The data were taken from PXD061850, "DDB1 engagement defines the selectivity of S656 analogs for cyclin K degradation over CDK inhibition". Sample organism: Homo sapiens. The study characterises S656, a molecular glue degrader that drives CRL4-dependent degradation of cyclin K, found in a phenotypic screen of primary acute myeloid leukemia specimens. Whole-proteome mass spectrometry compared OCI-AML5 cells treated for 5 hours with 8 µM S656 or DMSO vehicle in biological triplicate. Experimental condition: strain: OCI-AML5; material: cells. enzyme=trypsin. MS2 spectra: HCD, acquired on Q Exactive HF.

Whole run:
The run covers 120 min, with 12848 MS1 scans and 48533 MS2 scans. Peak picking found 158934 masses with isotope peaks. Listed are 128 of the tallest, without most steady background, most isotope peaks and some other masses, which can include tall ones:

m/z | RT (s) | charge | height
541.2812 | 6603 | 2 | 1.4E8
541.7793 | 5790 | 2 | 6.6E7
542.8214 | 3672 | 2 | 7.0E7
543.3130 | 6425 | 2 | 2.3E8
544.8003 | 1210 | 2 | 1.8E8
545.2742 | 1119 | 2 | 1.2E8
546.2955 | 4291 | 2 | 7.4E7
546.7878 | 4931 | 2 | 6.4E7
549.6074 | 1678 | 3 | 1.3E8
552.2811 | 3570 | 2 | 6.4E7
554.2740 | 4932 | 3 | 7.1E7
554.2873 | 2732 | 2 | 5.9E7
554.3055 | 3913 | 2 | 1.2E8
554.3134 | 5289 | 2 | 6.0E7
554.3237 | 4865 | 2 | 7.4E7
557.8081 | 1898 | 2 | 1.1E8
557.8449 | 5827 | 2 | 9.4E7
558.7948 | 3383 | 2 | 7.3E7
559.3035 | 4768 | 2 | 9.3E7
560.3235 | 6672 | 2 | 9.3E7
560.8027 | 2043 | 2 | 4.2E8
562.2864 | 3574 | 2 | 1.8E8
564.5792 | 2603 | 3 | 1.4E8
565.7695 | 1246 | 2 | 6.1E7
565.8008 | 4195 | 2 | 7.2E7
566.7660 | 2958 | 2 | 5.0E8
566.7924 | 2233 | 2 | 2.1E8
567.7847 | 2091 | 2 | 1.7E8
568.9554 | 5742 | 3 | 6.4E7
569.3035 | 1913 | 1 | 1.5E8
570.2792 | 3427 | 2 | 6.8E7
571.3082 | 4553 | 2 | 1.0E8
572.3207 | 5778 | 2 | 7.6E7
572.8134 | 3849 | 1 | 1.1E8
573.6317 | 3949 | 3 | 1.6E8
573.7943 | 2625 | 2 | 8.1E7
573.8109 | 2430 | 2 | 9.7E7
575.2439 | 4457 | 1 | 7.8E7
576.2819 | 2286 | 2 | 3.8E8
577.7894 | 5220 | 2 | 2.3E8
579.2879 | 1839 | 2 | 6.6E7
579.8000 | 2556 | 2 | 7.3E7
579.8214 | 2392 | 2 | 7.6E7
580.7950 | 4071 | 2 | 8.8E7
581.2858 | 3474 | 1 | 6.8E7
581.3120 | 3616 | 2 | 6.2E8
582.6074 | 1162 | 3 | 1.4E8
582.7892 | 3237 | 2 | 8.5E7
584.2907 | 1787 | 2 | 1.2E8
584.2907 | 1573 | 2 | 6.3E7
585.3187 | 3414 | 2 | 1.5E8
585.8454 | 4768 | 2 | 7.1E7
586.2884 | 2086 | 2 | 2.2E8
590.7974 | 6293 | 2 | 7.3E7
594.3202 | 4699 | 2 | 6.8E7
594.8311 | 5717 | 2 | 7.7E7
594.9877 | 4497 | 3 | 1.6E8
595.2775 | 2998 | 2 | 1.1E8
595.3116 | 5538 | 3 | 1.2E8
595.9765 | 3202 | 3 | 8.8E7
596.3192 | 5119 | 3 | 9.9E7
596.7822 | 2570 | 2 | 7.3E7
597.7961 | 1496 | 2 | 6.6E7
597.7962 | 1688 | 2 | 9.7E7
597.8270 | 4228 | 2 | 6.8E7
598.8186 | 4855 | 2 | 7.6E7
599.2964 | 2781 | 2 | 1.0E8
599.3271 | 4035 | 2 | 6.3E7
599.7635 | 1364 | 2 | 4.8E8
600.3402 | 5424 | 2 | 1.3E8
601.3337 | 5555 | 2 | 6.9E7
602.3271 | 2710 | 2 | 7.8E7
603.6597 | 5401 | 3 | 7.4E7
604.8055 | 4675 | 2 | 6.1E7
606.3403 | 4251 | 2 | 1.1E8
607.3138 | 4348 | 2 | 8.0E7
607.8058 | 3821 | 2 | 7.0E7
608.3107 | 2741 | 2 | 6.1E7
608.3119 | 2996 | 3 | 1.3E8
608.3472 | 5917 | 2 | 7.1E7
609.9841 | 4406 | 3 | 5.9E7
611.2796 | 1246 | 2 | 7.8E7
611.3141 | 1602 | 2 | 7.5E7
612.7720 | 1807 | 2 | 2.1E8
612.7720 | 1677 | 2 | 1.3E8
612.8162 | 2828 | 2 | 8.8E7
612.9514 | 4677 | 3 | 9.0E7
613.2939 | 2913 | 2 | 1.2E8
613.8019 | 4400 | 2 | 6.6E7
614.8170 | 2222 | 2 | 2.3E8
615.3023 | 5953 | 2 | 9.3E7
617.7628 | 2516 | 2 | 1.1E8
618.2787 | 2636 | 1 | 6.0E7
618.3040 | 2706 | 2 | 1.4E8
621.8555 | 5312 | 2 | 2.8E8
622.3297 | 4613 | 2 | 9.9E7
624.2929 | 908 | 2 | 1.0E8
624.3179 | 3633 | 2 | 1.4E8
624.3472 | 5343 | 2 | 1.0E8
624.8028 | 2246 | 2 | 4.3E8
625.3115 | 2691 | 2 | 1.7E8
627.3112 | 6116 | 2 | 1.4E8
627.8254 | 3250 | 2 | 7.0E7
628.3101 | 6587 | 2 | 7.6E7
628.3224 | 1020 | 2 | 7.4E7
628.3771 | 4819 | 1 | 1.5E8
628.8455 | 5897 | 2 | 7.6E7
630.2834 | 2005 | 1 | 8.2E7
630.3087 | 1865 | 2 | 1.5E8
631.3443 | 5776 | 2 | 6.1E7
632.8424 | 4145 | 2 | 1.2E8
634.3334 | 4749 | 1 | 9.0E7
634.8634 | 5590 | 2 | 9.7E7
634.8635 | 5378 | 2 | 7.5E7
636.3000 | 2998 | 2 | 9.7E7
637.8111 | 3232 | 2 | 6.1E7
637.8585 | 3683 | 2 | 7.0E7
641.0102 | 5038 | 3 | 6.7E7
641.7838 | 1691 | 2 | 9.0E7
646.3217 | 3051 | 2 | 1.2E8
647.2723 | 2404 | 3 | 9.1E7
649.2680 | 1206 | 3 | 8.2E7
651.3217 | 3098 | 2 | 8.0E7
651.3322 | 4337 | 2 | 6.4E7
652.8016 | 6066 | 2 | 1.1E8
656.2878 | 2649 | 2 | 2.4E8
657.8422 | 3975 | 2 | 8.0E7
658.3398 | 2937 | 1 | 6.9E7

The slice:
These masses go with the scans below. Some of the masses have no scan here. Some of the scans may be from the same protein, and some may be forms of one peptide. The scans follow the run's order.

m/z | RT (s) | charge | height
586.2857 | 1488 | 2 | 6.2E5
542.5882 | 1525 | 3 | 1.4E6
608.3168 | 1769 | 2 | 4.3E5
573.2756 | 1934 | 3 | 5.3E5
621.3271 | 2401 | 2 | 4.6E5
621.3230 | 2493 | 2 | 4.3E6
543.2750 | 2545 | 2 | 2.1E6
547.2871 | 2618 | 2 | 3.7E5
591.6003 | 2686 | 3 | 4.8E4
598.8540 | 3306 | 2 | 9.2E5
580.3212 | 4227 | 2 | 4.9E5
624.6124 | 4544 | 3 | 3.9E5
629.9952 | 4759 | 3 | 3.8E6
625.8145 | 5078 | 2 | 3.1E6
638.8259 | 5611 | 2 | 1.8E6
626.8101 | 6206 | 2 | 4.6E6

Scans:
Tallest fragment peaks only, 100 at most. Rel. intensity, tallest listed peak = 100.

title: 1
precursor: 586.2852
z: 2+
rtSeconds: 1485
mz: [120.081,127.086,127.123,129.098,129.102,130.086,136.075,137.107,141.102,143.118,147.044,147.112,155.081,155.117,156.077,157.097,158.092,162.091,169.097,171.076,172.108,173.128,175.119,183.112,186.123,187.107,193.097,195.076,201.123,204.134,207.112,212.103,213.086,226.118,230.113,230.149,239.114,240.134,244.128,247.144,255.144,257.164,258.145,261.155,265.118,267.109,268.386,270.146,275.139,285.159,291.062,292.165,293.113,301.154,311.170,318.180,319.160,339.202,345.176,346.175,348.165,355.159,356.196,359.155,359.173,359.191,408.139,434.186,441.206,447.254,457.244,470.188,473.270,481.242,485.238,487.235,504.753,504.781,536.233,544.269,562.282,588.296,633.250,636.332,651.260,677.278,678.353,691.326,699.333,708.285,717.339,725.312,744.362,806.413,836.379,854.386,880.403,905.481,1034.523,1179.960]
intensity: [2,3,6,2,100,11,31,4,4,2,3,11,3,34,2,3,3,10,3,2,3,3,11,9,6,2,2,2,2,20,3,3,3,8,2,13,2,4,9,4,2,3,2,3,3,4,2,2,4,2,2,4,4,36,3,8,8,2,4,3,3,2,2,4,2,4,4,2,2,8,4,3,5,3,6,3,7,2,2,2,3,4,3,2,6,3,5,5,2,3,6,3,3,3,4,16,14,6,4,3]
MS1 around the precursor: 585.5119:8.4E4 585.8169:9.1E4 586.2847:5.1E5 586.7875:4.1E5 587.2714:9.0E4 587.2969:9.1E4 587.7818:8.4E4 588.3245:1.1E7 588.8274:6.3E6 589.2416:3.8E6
What each peak is:
  129.102 y1-H2O
  301.154 b2-NH3
  136.075 imm. Y
  204.134 y2
  854.386 y7
  147.112 y1
  130.086 y1-NH3
  162.091 a1
  447.254 y4
  318.180 b2
  319.160 y3
  186.123 y2-H2O
  691.326 y6
  836.379 b6-NH3
  359.155 int. DKD
  408.139 int. YED
  725.312 b5
  562.282 y5
  481.242 b3
  708.285 b5-NH3
  187.107 y2-NH3
  536.233 int. KYED
  544.269 y5-H2O
Candidate sequences: {"[Delta:H(2)C(2)]-YKYEDKDGK": "outside chance"}
Source protein: Aflatoxin B1 aldehyde reductase member 2 (AKR7A2, O43488) (or a close relative), if the peptide is right

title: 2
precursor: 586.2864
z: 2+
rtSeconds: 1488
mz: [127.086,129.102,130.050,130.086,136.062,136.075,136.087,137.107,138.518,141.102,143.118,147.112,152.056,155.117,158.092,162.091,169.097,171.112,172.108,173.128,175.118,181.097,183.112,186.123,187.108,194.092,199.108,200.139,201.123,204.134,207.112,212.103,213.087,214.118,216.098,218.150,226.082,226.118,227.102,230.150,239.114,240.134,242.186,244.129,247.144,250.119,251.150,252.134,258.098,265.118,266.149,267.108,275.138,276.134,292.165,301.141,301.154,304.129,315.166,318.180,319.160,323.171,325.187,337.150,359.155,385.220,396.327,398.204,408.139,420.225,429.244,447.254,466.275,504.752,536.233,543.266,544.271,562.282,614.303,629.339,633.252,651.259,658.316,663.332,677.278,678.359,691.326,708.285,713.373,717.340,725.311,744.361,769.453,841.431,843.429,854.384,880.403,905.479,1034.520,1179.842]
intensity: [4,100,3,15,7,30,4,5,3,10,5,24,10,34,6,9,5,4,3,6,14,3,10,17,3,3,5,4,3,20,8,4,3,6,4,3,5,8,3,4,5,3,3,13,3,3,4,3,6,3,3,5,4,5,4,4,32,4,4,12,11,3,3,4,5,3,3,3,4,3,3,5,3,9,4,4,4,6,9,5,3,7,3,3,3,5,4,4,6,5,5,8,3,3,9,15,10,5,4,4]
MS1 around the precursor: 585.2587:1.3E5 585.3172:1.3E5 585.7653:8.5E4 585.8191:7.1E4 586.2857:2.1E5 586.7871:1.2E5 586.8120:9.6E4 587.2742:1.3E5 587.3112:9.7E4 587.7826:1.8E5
What each peak is:
  129.102 y1-H2O
  301.154 b2-NH3
  136.075 imm. Y
  147.112 y1
  204.134 y2
  186.123 y2-H2O
  130.086 y1-NH3
  854.384 y7
  318.180 b2
  319.160 y3
  162.091 a1
  562.282 y5
  447.254 y4
  725.311 b5
  359.155 int. DKD
  536.233 int. KYED
  544.271 y5-H2O
  408.139 int. YED
  708.285 b5-NH3
  691.326 y6
  429.244 y4-H2O
  187.108 y2-NH3
Candidate sequences: {"[Delta:H(2)C(2)]-YKYEDKDGK": "favoured"}
Source protein: Aflatoxin B1 aldehyde reductase member 2 (AKR7A2, O43488) (or a close relative), if the peptide is right

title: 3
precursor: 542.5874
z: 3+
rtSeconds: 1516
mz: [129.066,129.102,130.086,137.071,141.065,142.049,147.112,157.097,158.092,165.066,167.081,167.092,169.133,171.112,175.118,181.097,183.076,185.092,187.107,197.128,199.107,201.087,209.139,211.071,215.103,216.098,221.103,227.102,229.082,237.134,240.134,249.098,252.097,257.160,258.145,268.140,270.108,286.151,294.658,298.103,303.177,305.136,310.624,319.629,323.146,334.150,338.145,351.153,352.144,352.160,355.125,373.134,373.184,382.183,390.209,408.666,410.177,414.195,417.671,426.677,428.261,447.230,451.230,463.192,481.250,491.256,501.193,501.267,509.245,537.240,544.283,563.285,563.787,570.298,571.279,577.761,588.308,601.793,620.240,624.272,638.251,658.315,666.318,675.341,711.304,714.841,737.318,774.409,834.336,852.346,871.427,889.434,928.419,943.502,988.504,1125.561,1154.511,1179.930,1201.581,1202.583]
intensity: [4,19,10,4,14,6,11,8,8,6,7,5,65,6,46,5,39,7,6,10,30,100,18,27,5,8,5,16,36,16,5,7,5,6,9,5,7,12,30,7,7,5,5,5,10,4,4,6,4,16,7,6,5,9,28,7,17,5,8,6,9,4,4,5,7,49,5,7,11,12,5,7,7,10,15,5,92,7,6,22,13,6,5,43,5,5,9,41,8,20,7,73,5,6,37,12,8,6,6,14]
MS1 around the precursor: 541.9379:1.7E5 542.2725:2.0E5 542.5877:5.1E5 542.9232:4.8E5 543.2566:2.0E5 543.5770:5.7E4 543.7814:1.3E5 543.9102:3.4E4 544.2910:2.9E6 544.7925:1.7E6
What each peak is:
  201.087 a2
  588.308 y5
  889.434 y8
  491.256 y4
  175.118 y1
  675.341 y6
  774.409 y7
  988.504 y9
  229.082 b2
  199.107 int. PT
  294.658 y5++
  390.209 y3
  211.071 b2-H2O
  852.346 b8
  209.139 int. HV-CO
  410.177 int. SGQH
  237.134 int. HV
  352.160 int. HVD
  571.279 y5-NH3
  638.251 b6
  286.151 y2-NH3
  1125.561 y10
  323.146 int. GQH
  570.298 y5-H2O
  737.318 b7
  216.098 int. SQ
  157.097 int. SP-CO
  417.671 b8-H2O++
  834.336 b8-H2O
  158.092 y1-NH3
  303.177 y2
  298.103 b3-H2O
  563.787 y10++ M+1
  871.427 y8-H2O
  185.092 int. SP
  167.081 int. SP-H2O
  563.285 y10++
  355.125 b4-H2O
  171.112 int. PT-CO
  187.107 int. VS
  620.240 b6-H2O
  426.677 b8++
  373.134 b4
  658.315 y6-NH3
  142.049 b1
  501.193 b5
  181.097 int. PT-H2O
  373.184 y3-NH3
  215.103 int. VD
  414.195 int. PTSQ
  319.629 b6++
  310.624 b6-H2O++
  451.230 int. HVDV
Candidate sequences: {"[Delta:H(2)C(2)]-DSSGQHVDVSPTSQR": "probable"}
Source protein: Aconitate hydratase, mitochondrial (ACO2, Q99798)

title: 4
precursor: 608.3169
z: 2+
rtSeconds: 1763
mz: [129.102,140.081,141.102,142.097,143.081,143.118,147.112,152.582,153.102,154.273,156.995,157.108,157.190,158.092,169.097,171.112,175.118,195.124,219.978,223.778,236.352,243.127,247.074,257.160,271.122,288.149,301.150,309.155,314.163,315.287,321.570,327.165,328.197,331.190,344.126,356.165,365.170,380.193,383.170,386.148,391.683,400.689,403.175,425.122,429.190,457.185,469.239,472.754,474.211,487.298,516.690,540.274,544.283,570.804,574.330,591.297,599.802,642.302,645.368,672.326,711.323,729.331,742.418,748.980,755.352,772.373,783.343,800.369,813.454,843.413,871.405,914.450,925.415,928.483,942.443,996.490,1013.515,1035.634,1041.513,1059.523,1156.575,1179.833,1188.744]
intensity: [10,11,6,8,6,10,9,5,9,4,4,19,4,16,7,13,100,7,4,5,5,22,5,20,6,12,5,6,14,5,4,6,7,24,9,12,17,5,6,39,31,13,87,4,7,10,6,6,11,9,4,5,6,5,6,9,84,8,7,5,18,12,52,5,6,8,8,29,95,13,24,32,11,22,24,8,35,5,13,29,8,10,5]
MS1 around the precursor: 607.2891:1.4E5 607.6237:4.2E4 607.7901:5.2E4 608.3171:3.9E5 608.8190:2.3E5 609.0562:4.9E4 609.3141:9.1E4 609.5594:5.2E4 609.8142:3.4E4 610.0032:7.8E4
What each peak is:
  175.118 y1
  813.454 y9
  403.175 b3
  599.802 precursor-NH3++
  742.418 y8
  386.148 b3-NH3
  1013.515 a11
  914.450 a10
  391.683 b8-H2O++
  1059.523 y11
  800.369 b8
  871.405 b9
  942.443 b10
  928.483 y10
  257.160 y2-NH3
  157.108 y1-H2O
  711.323 b7-H2O
  365.170 b7++
  158.092 y1-NH3
  171.112 int. AV
  400.689 b8++
  843.413 a9
  1041.513 b11
  356.165 b7-H2O++
  288.149 b2
  729.331 b7
  474.211 b4
  925.415 b10-NH3
  143.118 int. AV-CO
  457.185 b4-NH3
  487.298 y5
  642.302 b6
  783.343 b8-NH3
  772.373 a8
  328.197 y3-NH3
  169.097 int. AP
  645.368 y7
  469.239 int. PASAAA
  327.165 int. APAS
  143.081 int. AA
  574.330 y6
  141.102 int. AP-CO
  271.122 b2-NH3
  301.150 int. ASAA
  247.074 int. MD
Candidate sequences: {"RMDAPASAAAVR": "secure"}
Source protein: Aflatoxin B1 aldehyde reductase member 2 (AKR7A2, O43488)

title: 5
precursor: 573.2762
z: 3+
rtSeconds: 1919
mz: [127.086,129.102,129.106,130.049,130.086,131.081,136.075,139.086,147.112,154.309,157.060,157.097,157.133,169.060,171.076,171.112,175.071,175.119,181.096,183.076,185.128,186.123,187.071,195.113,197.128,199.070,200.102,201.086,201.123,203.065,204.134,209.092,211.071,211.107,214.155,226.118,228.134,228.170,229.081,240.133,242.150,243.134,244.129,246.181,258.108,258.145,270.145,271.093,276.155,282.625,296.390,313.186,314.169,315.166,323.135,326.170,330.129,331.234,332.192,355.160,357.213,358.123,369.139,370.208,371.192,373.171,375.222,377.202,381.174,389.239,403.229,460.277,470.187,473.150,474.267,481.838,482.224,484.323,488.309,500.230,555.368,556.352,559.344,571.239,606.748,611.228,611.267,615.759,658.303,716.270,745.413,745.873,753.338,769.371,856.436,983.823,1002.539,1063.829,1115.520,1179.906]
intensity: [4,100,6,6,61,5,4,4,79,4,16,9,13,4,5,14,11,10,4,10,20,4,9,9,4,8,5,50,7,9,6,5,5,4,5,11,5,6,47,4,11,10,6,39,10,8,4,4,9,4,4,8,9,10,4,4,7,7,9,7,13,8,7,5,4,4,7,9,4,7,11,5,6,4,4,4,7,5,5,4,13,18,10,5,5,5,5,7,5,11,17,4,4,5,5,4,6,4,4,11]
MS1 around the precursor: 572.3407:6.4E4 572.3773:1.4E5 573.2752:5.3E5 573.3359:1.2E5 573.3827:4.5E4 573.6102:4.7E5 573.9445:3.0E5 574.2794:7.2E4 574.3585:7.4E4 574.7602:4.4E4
What each peak is:
  129.102 y1-H2O
  147.112 y1
  130.086 y1-NH3
  201.086 a2
  229.081 b2
  246.181 y2
  745.413 y7
  357.213 y3-H2O
  716.270 b6
  559.344 y5
  315.166 int. KEG
  258.108 int. GEA
  314.169 int. EAL
  358.123 b3
  615.759 b11++
  355.160 int. EDK-H2O
  375.222 y3
  330.129 a3
  228.170 y2-H2O
  1002.539 y9
  606.748 b11-H2O++
  856.436 y8-H2O
  211.071 b2-H2O
  488.309 y4
  571.239 b10-H2O++
  373.171 int. EDK
  473.150 b4
  371.192 int. GEAL
Candidate sequences: {"[Delta:H(2)C(2)]-SDEDKDKEGEALEVK": "probable"}
Source protein: Mitochondrial import receptor subunit TOM70 (TOMM70, O94826)

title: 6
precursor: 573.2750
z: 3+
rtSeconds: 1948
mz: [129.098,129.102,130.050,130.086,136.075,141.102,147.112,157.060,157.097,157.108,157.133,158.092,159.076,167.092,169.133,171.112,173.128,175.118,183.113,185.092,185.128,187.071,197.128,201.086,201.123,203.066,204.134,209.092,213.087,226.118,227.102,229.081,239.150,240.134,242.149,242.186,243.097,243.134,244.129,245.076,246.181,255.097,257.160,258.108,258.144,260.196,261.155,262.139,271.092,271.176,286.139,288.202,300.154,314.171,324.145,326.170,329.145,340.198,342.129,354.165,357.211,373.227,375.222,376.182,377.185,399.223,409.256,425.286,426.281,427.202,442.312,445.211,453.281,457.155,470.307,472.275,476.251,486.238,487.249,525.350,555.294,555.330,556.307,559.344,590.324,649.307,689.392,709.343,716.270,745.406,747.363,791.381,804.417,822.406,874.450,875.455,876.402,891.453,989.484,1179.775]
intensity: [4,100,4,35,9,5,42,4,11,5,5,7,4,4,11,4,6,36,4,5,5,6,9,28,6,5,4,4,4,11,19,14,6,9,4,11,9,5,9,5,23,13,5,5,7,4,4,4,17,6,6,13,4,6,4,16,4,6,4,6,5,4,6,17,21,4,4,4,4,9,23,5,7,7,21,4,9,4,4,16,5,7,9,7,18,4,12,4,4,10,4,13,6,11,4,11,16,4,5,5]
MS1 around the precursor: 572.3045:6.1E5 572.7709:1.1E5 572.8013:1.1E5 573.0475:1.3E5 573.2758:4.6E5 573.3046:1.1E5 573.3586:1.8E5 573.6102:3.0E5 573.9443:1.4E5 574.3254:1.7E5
The same precursor as scan 5 and at about the same time. The peaks in common include scan 5's b2, b6, y1, y2, y3, y5 and y7.
What each peak is:
  129.102 y1-H2O
  147.112 y1
  130.086 y1-NH3
  201.086 a2
  246.181 y2
  229.081 b2
  745.406 y7
  559.344 y5
  375.222 y3
  357.211 y3-H2O
  874.450 y8
  716.270 b6
Candidate sequences: {"[Delta:H(2)C(2)]-SDEDKDKEGEALEVK": "favoured"}
Source protein: Mitochondrial import receptor subunit TOM70 (TOMM70, O94826), if the peptide is right

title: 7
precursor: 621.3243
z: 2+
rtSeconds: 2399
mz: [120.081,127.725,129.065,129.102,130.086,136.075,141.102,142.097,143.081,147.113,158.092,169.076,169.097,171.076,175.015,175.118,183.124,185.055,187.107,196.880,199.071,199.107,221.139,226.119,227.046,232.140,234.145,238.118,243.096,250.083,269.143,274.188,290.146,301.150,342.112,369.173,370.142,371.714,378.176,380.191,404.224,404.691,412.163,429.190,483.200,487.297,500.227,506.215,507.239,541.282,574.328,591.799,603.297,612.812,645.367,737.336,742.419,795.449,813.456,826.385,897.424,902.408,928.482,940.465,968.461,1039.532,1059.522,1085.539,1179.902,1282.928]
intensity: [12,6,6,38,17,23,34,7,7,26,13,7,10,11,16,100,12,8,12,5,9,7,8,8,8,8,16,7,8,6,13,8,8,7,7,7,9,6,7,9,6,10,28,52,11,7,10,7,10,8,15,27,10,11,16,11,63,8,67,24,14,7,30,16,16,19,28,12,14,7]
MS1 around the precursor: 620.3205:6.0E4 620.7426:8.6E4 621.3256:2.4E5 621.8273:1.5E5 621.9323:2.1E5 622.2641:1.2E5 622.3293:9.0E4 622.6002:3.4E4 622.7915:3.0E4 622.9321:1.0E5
Against scan 4, this peptide measures about 26.01 Da heavier. The peaks in common include that scan's y1, y5, y6, y7, y8, y9, y10 and y11. Shifted by that mass, divided by the ion's charge: scan 4's b3 to 429.190, b4 to 500.227, b7++ to 378.176, b8 to 826.385, b9 to 897.424.
What each peak is:
  175.118 y1
  813.456 y9
  742.419 y8
  429.190 b3
  141.102 int. AP-CO
  928.482 y10
  1059.522 y11
  412.163 b3-NH3
  826.385 b8
  645.367 y7
  940.465 a10
  968.461 b10
  574.328 y6
  897.424 b9
  158.092 y1-NH3
  183.124 b1
  483.200 b4-NH3
  737.336 b7-H2O
  612.812 precursor-NH3++
  500.227 b4
  169.097 int. AP
  404.691 b8-H2O++
  795.449 y9-H2O
  274.188 y2
  378.176 b7++
  301.150 int. ASAA
  143.081 int. AA
  487.297 y5
  369.173 b7-H2O++
  371.714 y8++
Candidate sequences: {"[Delta:H(2)C(2)]-RMDAPASAAAVR": "probable"}
Source protein: Aflatoxin B1 aldehyde reductase member 2 (AKR7A2, O43488)

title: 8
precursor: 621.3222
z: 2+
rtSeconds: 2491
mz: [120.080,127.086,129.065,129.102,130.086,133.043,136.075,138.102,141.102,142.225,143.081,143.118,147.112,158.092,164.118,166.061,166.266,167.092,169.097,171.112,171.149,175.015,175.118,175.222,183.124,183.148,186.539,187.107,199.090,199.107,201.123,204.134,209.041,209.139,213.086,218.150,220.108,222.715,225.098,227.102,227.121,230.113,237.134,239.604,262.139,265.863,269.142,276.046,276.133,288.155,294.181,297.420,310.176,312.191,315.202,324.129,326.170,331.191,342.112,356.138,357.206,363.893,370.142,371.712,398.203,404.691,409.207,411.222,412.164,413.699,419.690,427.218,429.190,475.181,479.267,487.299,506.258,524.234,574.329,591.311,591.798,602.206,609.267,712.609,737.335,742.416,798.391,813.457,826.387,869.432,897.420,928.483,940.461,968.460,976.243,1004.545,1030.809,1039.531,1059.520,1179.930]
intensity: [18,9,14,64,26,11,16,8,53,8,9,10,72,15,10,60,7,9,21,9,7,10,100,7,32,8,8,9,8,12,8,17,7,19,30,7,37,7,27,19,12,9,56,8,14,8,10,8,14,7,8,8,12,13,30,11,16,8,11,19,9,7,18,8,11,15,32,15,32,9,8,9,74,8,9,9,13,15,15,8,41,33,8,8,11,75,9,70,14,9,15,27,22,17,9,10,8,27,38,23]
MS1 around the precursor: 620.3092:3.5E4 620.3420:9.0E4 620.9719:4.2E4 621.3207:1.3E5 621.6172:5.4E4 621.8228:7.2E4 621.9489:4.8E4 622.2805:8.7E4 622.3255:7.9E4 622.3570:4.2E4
The same precursor as scan 7, but 2 min later. Shared peaks include scan 7's y1, y5, y6, y8, y8++, y9, y10 and y11.
What each peak is:
  175.118 y1
  742.416 y8
  429.190 b3
  813.457 y9
  1059.520 y11
  412.164 b3-NH3
  183.124 b1
  928.483 y10
  940.461 a10
  968.460 b10
  404.691 b8-H2O++
  897.420 b9
  158.092 y1-NH3
  574.329 y6
  826.387 b8
  737.335 b7-H2O
  398.203 int. PASAA
  869.432 a9
  413.699 b8++
  798.391 a8
  230.113 int. ASA
  487.299 y5
  371.712 y8++
Candidate sequences: {"[Delta:H(2)C(2)]-RMDAPASAAAVR": "probable"}
Source protein: Aflatoxin B1 aldehyde reductase member 2 (AKR7A2, O43488)

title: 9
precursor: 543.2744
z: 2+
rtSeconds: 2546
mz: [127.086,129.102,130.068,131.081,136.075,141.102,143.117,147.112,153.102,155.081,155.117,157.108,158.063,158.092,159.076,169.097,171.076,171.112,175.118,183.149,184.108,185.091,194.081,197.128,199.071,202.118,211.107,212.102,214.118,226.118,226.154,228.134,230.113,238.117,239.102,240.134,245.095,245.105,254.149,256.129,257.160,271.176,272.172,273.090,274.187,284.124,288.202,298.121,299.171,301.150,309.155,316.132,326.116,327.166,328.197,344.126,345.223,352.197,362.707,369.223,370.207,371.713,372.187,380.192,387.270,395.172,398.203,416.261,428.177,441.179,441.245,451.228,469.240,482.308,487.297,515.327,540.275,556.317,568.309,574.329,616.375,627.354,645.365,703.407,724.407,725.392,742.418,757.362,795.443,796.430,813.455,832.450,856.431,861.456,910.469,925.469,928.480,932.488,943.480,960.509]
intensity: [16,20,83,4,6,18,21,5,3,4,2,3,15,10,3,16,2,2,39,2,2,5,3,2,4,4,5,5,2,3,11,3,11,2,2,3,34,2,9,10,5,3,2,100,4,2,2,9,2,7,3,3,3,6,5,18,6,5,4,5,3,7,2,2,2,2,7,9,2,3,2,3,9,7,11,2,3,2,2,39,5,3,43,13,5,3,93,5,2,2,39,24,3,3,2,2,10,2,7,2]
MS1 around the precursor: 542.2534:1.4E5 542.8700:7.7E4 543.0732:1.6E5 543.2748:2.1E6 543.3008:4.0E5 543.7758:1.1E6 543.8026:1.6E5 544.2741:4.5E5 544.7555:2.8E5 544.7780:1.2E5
Relative to scan 8, this peptide measures about 156.10 Da lighter. Recurring here: scan 8's y1, y5, y6, y8, y8++, y9 and y10. Moved by the same mass: that scan's b3 to 273.090 (b2 here).
What each peak is:
  273.090 b2
  742.418 y8
  130.068 a1
  645.365 y7
  574.329 y6
  175.118 y1
  813.455 y9
  245.095 a2
  143.117 int. AV-CO
  141.102 int. AP-CO
  344.126 b3
  169.097 int. AP
  158.063 b1
  230.113 int. ASA
  487.297 y5
  256.129 int. PAS
  158.092 y1-NH3
  928.480 y10
  469.240 int. PASAAA
  416.261 y4
  398.203 int. PASAA
  301.150 int. ASAA
  371.713 y8++
  327.166 int. APAS
  345.223 y3
  212.102 int. ASA-H2O
  257.160 y2-NH3
  724.407 y8-H2O
  328.197 y3-NH3
  274.187 y2
  362.707 y8-H2O++
  131.081 int. AS-CO
  240.134 int. APA
  326.116 b3-H2O
  316.132 a3
  725.392 y8-NH3
  159.076 int. AS
  157.108 y1-H2O
  627.354 y7-H2O
  441.179 b4
  171.112 int. AV
  796.430 y9-NH3
  795.443 y9-H2O
  214.118 int. AAA
  238.117 int. PAS-H2O
  556.317 y6-H2O
  284.124 int. DAP
  910.469 y10-H2O
Candidate sequences: {"[Delta:H(2)C(2)]-MDAPASAAAVR": "probable"}
Source protein: Aflatoxin B1 aldehyde reductase member 2 (AKR7A2, O43488)

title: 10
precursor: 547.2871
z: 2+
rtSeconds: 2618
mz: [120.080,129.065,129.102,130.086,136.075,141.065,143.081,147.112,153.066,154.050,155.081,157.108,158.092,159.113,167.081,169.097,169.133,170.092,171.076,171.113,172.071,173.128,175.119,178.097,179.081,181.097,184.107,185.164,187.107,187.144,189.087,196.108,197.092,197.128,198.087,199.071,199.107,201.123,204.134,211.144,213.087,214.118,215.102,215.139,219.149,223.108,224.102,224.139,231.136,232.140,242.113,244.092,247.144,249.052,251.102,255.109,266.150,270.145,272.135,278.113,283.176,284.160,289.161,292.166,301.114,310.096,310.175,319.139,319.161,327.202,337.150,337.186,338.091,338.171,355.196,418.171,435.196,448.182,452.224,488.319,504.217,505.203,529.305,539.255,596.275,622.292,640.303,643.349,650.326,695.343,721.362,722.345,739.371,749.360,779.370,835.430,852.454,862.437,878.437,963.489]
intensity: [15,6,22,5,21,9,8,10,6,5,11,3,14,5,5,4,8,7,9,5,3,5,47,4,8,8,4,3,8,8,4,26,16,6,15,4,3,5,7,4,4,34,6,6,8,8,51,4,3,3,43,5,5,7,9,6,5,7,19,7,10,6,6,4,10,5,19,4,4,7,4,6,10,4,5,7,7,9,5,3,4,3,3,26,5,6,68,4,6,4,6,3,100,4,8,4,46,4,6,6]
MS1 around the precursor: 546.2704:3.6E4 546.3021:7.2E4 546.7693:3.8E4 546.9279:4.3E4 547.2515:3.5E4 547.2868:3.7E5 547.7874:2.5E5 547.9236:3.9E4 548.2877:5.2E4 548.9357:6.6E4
What each peak is:
  739.371 y6
  640.303 y5
  224.102 b2-H2O
  175.119 y1
  852.454 y7
  242.113 b2
  214.118 a2
  539.255 y4
  136.075 imm. Y
  272.135 y2-NH3
  158.092 y1-NH3
  171.076 int. TS-H2O
  251.102 int. SY
  141.065 b1
  187.144 int. TI-CO
  223.108 int. SY-CO
  435.196 y3-NH3
  278.113 int. YN
  327.202 a3
  215.139 int. TI
  337.186 b3-H2O
  721.362 y6-H2O
  289.161 y2
  622.292 y5-H2O
  197.128 int. TI-H2O
  201.123 int. VT
  452.224 y3
  173.128 int. VT-CO
  355.196 b3
  835.430 y7-NH3
  338.171 b3-NH3
  189.087 int. TS
  157.108 y1-H2O
  722.345 y6-NH3
Candidate sequences: {"[Delta:H(2)C(2)]-NTIVTSYNR": "probable"}
Source protein: Aconitate hydratase, mitochondrial (ACO2, Q99798)

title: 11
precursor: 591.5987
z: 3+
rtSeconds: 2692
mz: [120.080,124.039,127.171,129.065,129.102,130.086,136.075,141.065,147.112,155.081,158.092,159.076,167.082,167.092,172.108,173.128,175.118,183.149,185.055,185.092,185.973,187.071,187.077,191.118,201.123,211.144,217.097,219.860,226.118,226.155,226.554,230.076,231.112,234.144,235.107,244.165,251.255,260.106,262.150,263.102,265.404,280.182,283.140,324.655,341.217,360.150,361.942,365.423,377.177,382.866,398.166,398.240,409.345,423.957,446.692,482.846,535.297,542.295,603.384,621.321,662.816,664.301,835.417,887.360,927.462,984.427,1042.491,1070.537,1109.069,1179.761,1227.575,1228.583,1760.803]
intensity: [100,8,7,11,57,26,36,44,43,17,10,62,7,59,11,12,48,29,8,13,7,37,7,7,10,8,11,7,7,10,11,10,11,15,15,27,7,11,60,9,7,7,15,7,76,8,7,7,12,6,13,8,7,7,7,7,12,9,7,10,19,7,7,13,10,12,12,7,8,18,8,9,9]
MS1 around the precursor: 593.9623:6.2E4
What each peak is:
  120.080 imm. F
  341.217 y3
  159.076 a2
  129.102 y1-H2O
  147.112 y1
  187.071 b2
  136.075 imm. Y
  244.165 y2
  130.086 y1-NH3
  662.816 y11++
  283.140 int. PGQ
  398.166 int. DPGQ
  535.297 y4
  1042.491 y8
  226.155 y2-H2O
  927.462 y7
  1228.583 y10 M+1
  1227.575 y10
Candidate sequences: {"GEFDPGQDTYQH[Carbamidomethyl]PPK": "favoured"}
Source protein: Aconitate hydratase, mitochondrial (ACO2, Q99798), if the peptide is right

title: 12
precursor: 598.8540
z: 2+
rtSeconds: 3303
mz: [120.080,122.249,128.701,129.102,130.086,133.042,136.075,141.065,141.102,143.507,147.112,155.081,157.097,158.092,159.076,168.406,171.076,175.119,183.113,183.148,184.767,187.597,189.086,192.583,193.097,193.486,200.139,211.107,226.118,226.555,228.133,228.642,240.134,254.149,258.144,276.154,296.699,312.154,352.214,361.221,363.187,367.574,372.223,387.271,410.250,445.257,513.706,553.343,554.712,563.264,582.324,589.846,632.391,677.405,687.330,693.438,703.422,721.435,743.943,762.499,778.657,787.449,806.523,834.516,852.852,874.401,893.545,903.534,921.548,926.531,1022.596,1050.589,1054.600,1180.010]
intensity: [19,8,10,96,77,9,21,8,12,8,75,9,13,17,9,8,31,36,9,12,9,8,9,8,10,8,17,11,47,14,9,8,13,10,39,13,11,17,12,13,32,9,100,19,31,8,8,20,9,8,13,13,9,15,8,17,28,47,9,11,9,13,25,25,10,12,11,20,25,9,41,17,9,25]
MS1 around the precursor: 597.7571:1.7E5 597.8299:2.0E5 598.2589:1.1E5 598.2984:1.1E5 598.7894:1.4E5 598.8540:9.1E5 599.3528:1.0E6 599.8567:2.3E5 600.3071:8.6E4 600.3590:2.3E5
What each peak is:
  129.102 y1-H2O
  130.086 y1-NH3
  147.112 y1
  721.435 b6
  1022.596 a9
  258.144 y2-H2O
  363.187 y3
  410.250 b3
  703.422 b6-H2O
  806.523 a7
  834.516 b7
  921.548 b8
  903.534 b8-H2O
  1050.589 b9
  693.438 a6
  787.449 y7
  361.221 b6++
  276.154 y2
  589.846 precursor-H2O++
  352.214 b6-H2O++
  254.149 b2
  926.531 y8-NH3
Candidate sequences: {"[Delta:H(2)C(2)]-LNRPLTLSEK": "favoured"}
Source protein: Aconitate hydratase, mitochondrial (ACO2, Q99798), if the peptide is right

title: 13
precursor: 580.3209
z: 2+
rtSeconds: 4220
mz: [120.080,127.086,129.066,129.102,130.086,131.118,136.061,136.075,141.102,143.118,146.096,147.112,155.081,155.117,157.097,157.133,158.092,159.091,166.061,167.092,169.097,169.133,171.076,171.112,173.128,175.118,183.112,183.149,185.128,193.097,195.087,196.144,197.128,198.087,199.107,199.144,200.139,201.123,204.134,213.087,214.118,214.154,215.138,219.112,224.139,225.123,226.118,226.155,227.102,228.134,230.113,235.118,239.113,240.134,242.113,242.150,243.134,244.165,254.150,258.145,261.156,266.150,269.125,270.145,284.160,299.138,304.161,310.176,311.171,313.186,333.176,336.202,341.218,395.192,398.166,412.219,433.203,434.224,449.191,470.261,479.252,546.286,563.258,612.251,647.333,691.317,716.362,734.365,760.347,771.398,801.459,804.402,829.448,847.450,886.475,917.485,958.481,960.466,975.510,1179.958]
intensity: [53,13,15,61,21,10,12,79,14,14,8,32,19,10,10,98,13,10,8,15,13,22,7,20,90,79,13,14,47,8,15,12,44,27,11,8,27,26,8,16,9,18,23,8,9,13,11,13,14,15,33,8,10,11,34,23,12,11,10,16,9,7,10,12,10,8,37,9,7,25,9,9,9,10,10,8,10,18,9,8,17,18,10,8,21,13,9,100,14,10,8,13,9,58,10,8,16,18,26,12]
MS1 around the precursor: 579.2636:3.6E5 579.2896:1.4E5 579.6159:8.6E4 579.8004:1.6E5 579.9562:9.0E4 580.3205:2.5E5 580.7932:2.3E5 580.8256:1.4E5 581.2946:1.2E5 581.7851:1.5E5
What each peak is:
  734.365 y6
  157.133 a2
  175.118 y1
  847.450 y7
  185.128 b2
  304.161 y2
  975.510 y8
  313.186 b3
  647.333 y5
  546.286 y4
  479.252 y8-H2O++
  958.481 y8-NH3
  158.092 y1-NH3
  433.203 y3
  716.362 y6-H2O
Candidate sequences: {"ALQISTLEER": "secure"}
Source protein: N-alpha-acetyltransferase 16, NatA auxiliary subunit (NAA16, Q6N069)

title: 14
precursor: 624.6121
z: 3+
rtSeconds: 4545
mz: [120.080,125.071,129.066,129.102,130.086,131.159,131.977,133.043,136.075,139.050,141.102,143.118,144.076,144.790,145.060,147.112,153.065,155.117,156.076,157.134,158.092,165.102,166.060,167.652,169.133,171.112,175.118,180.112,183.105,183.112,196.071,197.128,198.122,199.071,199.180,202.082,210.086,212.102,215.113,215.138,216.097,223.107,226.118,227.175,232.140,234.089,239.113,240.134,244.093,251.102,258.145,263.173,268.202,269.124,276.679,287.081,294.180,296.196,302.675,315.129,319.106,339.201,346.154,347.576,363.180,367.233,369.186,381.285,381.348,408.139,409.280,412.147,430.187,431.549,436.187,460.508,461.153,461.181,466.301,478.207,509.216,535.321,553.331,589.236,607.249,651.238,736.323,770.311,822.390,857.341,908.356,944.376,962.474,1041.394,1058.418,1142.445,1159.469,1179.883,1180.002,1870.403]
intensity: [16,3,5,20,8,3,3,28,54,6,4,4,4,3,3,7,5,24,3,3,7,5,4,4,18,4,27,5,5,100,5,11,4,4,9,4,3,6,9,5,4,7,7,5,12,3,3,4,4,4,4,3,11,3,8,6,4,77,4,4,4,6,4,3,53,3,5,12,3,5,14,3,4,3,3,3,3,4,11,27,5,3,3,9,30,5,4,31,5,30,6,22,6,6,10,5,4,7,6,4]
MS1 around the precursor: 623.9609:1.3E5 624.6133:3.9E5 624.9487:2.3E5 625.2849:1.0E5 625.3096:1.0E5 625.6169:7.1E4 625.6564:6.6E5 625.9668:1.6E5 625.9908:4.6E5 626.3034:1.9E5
What each peak is:
  183.112 b2
  296.196 b3
  136.075 imm. Y
  363.180 y3
  770.311 y6
  607.249 y5
  857.341 y7
  133.043 imm. C(cam)
  175.118 y1
  478.207 y4
  155.117 a2
  944.376 y8
  409.280 b4
  381.285 a4
  232.140 y2
  466.301 b5
  268.202 a3
  1058.418 y9
  215.113 y2-NH3
  199.180 int. LI-CO
  589.236 y5-H2O
  223.107 int. SY-CO
  158.092 y1-NH3
  1041.394 y9-NH3
  408.139 int. YED
  227.175 int. LI
  1142.445 y10-NH3
  165.102 b2-H2O
  202.082 int. NS
  461.181 y4-NH3
  251.102 int. SY
  346.154 y3-NH3
  1159.469 y10
  240.134 int. IGS-H2O
  171.112 int. GL
  143.118 int. GL-CO
  216.097 int. TN
  258.145 int. IGS
  535.321 b6-H2O
  553.331 b6
  145.060 int. GS
Candidate sequences: {"[Delta:H(2)C(2)]-VGLIGSC[Carbamidomethyl]TNSSYEDMGR": "probable"}
Source protein: Aconitate hydratase, mitochondrial (ACO2, Q99798)

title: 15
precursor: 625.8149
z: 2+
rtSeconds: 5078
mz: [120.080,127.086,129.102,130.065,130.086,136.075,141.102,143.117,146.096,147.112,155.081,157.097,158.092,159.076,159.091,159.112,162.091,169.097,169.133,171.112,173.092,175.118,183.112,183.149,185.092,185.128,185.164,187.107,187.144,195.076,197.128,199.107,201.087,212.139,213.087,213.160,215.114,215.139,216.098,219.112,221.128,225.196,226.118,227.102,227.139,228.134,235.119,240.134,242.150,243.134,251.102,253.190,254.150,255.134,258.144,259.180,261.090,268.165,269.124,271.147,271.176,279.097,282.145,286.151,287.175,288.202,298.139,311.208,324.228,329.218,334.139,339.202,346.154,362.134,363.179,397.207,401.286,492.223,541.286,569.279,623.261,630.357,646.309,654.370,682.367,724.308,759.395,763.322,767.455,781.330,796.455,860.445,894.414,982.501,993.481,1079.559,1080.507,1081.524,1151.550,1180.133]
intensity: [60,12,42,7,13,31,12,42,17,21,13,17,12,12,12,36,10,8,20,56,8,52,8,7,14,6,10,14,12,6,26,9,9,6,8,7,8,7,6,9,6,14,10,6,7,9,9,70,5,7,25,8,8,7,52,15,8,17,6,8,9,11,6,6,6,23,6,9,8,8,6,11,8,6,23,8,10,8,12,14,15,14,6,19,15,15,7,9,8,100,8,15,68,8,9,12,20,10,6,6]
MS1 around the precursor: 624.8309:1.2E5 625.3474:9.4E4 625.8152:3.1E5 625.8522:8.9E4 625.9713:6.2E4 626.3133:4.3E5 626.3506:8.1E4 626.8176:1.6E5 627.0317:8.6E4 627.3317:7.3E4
What each peak is:
  781.330 y7
  240.134 b3-H2O
  894.414 y8
  171.112 b2
  175.118 y1
  258.144 b3
  143.117 a2
  363.179 y3
  1080.507 y10
  724.308 y6
  623.261 y5
  158.092 y1-NH3
  339.202 b4-H2O
  993.481 y9
  763.322 y7-H2O
  346.154 y3-NH3
  215.114 y2-NH3
  492.223 y4
  1151.550 y11
  362.134 int. TME
Candidate sequences: {"VASVLGTMEMGR": "secure"}
Source protein: Aflatoxin B1 aldehyde reductase member 2 (AKR7A2, O43488)
Probable co-eluting peptide: REPWLLPSQHNDIIR/3 at m/z 625.34, with b2 286.151, y2 288.202, y3 401.286, b4 569.279, y5 630.357, b5 682.367, y8 982.501, y9 1079.559

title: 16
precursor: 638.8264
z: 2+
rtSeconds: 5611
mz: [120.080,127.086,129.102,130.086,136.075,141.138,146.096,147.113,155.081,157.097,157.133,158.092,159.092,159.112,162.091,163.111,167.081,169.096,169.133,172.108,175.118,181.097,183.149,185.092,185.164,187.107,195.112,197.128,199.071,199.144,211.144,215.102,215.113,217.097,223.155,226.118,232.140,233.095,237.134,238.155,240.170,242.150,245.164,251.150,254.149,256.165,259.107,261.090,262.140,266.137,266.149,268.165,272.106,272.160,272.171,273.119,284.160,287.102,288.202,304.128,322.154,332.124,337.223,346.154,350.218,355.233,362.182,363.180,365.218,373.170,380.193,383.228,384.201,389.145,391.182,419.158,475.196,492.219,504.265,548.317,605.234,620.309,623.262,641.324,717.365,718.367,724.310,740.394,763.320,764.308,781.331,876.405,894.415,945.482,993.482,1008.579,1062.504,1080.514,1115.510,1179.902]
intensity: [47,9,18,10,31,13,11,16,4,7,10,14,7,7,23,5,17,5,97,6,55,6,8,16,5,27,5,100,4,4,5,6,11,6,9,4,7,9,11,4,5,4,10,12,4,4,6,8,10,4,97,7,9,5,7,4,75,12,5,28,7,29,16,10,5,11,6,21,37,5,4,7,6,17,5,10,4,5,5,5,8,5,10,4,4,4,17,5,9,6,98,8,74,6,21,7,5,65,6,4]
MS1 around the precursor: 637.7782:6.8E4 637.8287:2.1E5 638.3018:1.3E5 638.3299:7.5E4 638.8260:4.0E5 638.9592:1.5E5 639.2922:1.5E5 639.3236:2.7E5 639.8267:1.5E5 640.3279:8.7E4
Compared with scan 15, the neutral mass is about 26.02 Da heavier. Shared peaks include scan 15's y3, y4, y5, y6, y7, y8, y9 and y10. Shifted by that mass: that scan's b3 to 284.160.
What each peak is:
  197.128 b2
  781.331 y7
  266.149 b3-H2O
  169.133 a2
  284.160 b3
  894.415 y8
  1080.514 y10
  175.118 y1
  365.218 b4-H2O
  187.107 int. SV
  363.180 y3
  993.482 y9
  724.310 y6
  158.092 y1-NH3
  355.233 a4
  215.113 y2-NH3
  346.154 y3-NH3
  623.262 y5
  419.158 int. GTME
  233.095 int. TM
  763.320 y7-H2O
  261.090 int. ME
  876.405 y8-H2O
  383.228 b4
  232.140 y2
  159.112 int. SV-CO
  764.308 y7-NH3
  1062.504 y10-H2O
  169.096 int. SV-H2O
  492.219 y4
  272.160 int. LGT
  475.196 y4-NH3
  256.165 a3
  254.149 int. LGT-H2O
Candidate sequences: {"[Delta:H(2)C(2)]-VASVLGTMEMGR": "probable"}
Source protein: Aflatoxin B1 aldehyde reductase member 2 (AKR7A2, O43488)

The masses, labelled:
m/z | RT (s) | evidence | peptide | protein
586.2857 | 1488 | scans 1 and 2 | [Delta:H(2)C(2)]-YKYEDKDGK (uncertain) | AKR7A2 (or a close relative), if the peptide is right
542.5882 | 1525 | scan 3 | [Delta:H(2)C(2)]-DSSGQHVDVSPTSQR | ACO2
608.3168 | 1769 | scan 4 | RMDAPASAAAVR | AKR7A2
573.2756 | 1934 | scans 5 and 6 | [Delta:H(2)C(2)]-SDEDKDKEGEALEVK | TOMM70
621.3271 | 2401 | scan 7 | [Delta:H(2)C(2)]-RMDAPASAAAVR | AKR7A2
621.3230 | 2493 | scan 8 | [Delta:H(2)C(2)]-RMDAPASAAAVR | AKR7A2
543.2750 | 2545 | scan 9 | [Delta:H(2)C(2)]-MDAPASAAAVR | AKR7A2
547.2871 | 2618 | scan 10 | [Delta:H(2)C(2)]-NTIVTSYNR | ACO2
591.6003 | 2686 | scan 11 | GEFDPGQDTYQH[Carbamidomethyl]PPK (uncertain) | ACO2, if the peptide is right
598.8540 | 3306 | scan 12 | [Delta:H(2)C(2)]-LNRPLTLSEK (uncertain) | ACO2, if the peptide is right
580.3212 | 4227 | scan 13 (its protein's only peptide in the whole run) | ALQISTLEER | NAA16 (rests on one peptide)
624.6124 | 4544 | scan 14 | [Delta:H(2)C(2)]-VGLIGSC[Carbamidomethyl]TNSSYEDMGR | ACO2
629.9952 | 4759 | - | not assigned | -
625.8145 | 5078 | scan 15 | VASVLGTMEMGR | AKR7A2
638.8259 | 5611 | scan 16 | [Delta:H(2)C(2)]-VASVLGTMEMGR | AKR7A2
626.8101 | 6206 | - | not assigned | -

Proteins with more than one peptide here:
- Scans 3, 10 and 14: 3 peptides of Aconitate hydratase, mitochondrial (ACO2, Q99798). These scans cover residues 379-395, 466-474 and 550-564 of its 780 residues. Scans 11 and 12 may belong here too.
- Scans 4, 7, 8, 9, 15 and 16: 3 peptides of Aflatoxin B1 aldehyde reductase member 2 (AKR7A2, O43488). These scans cover residues 38-61 of its 359 residues. Scans 1 and 2 may belong here too.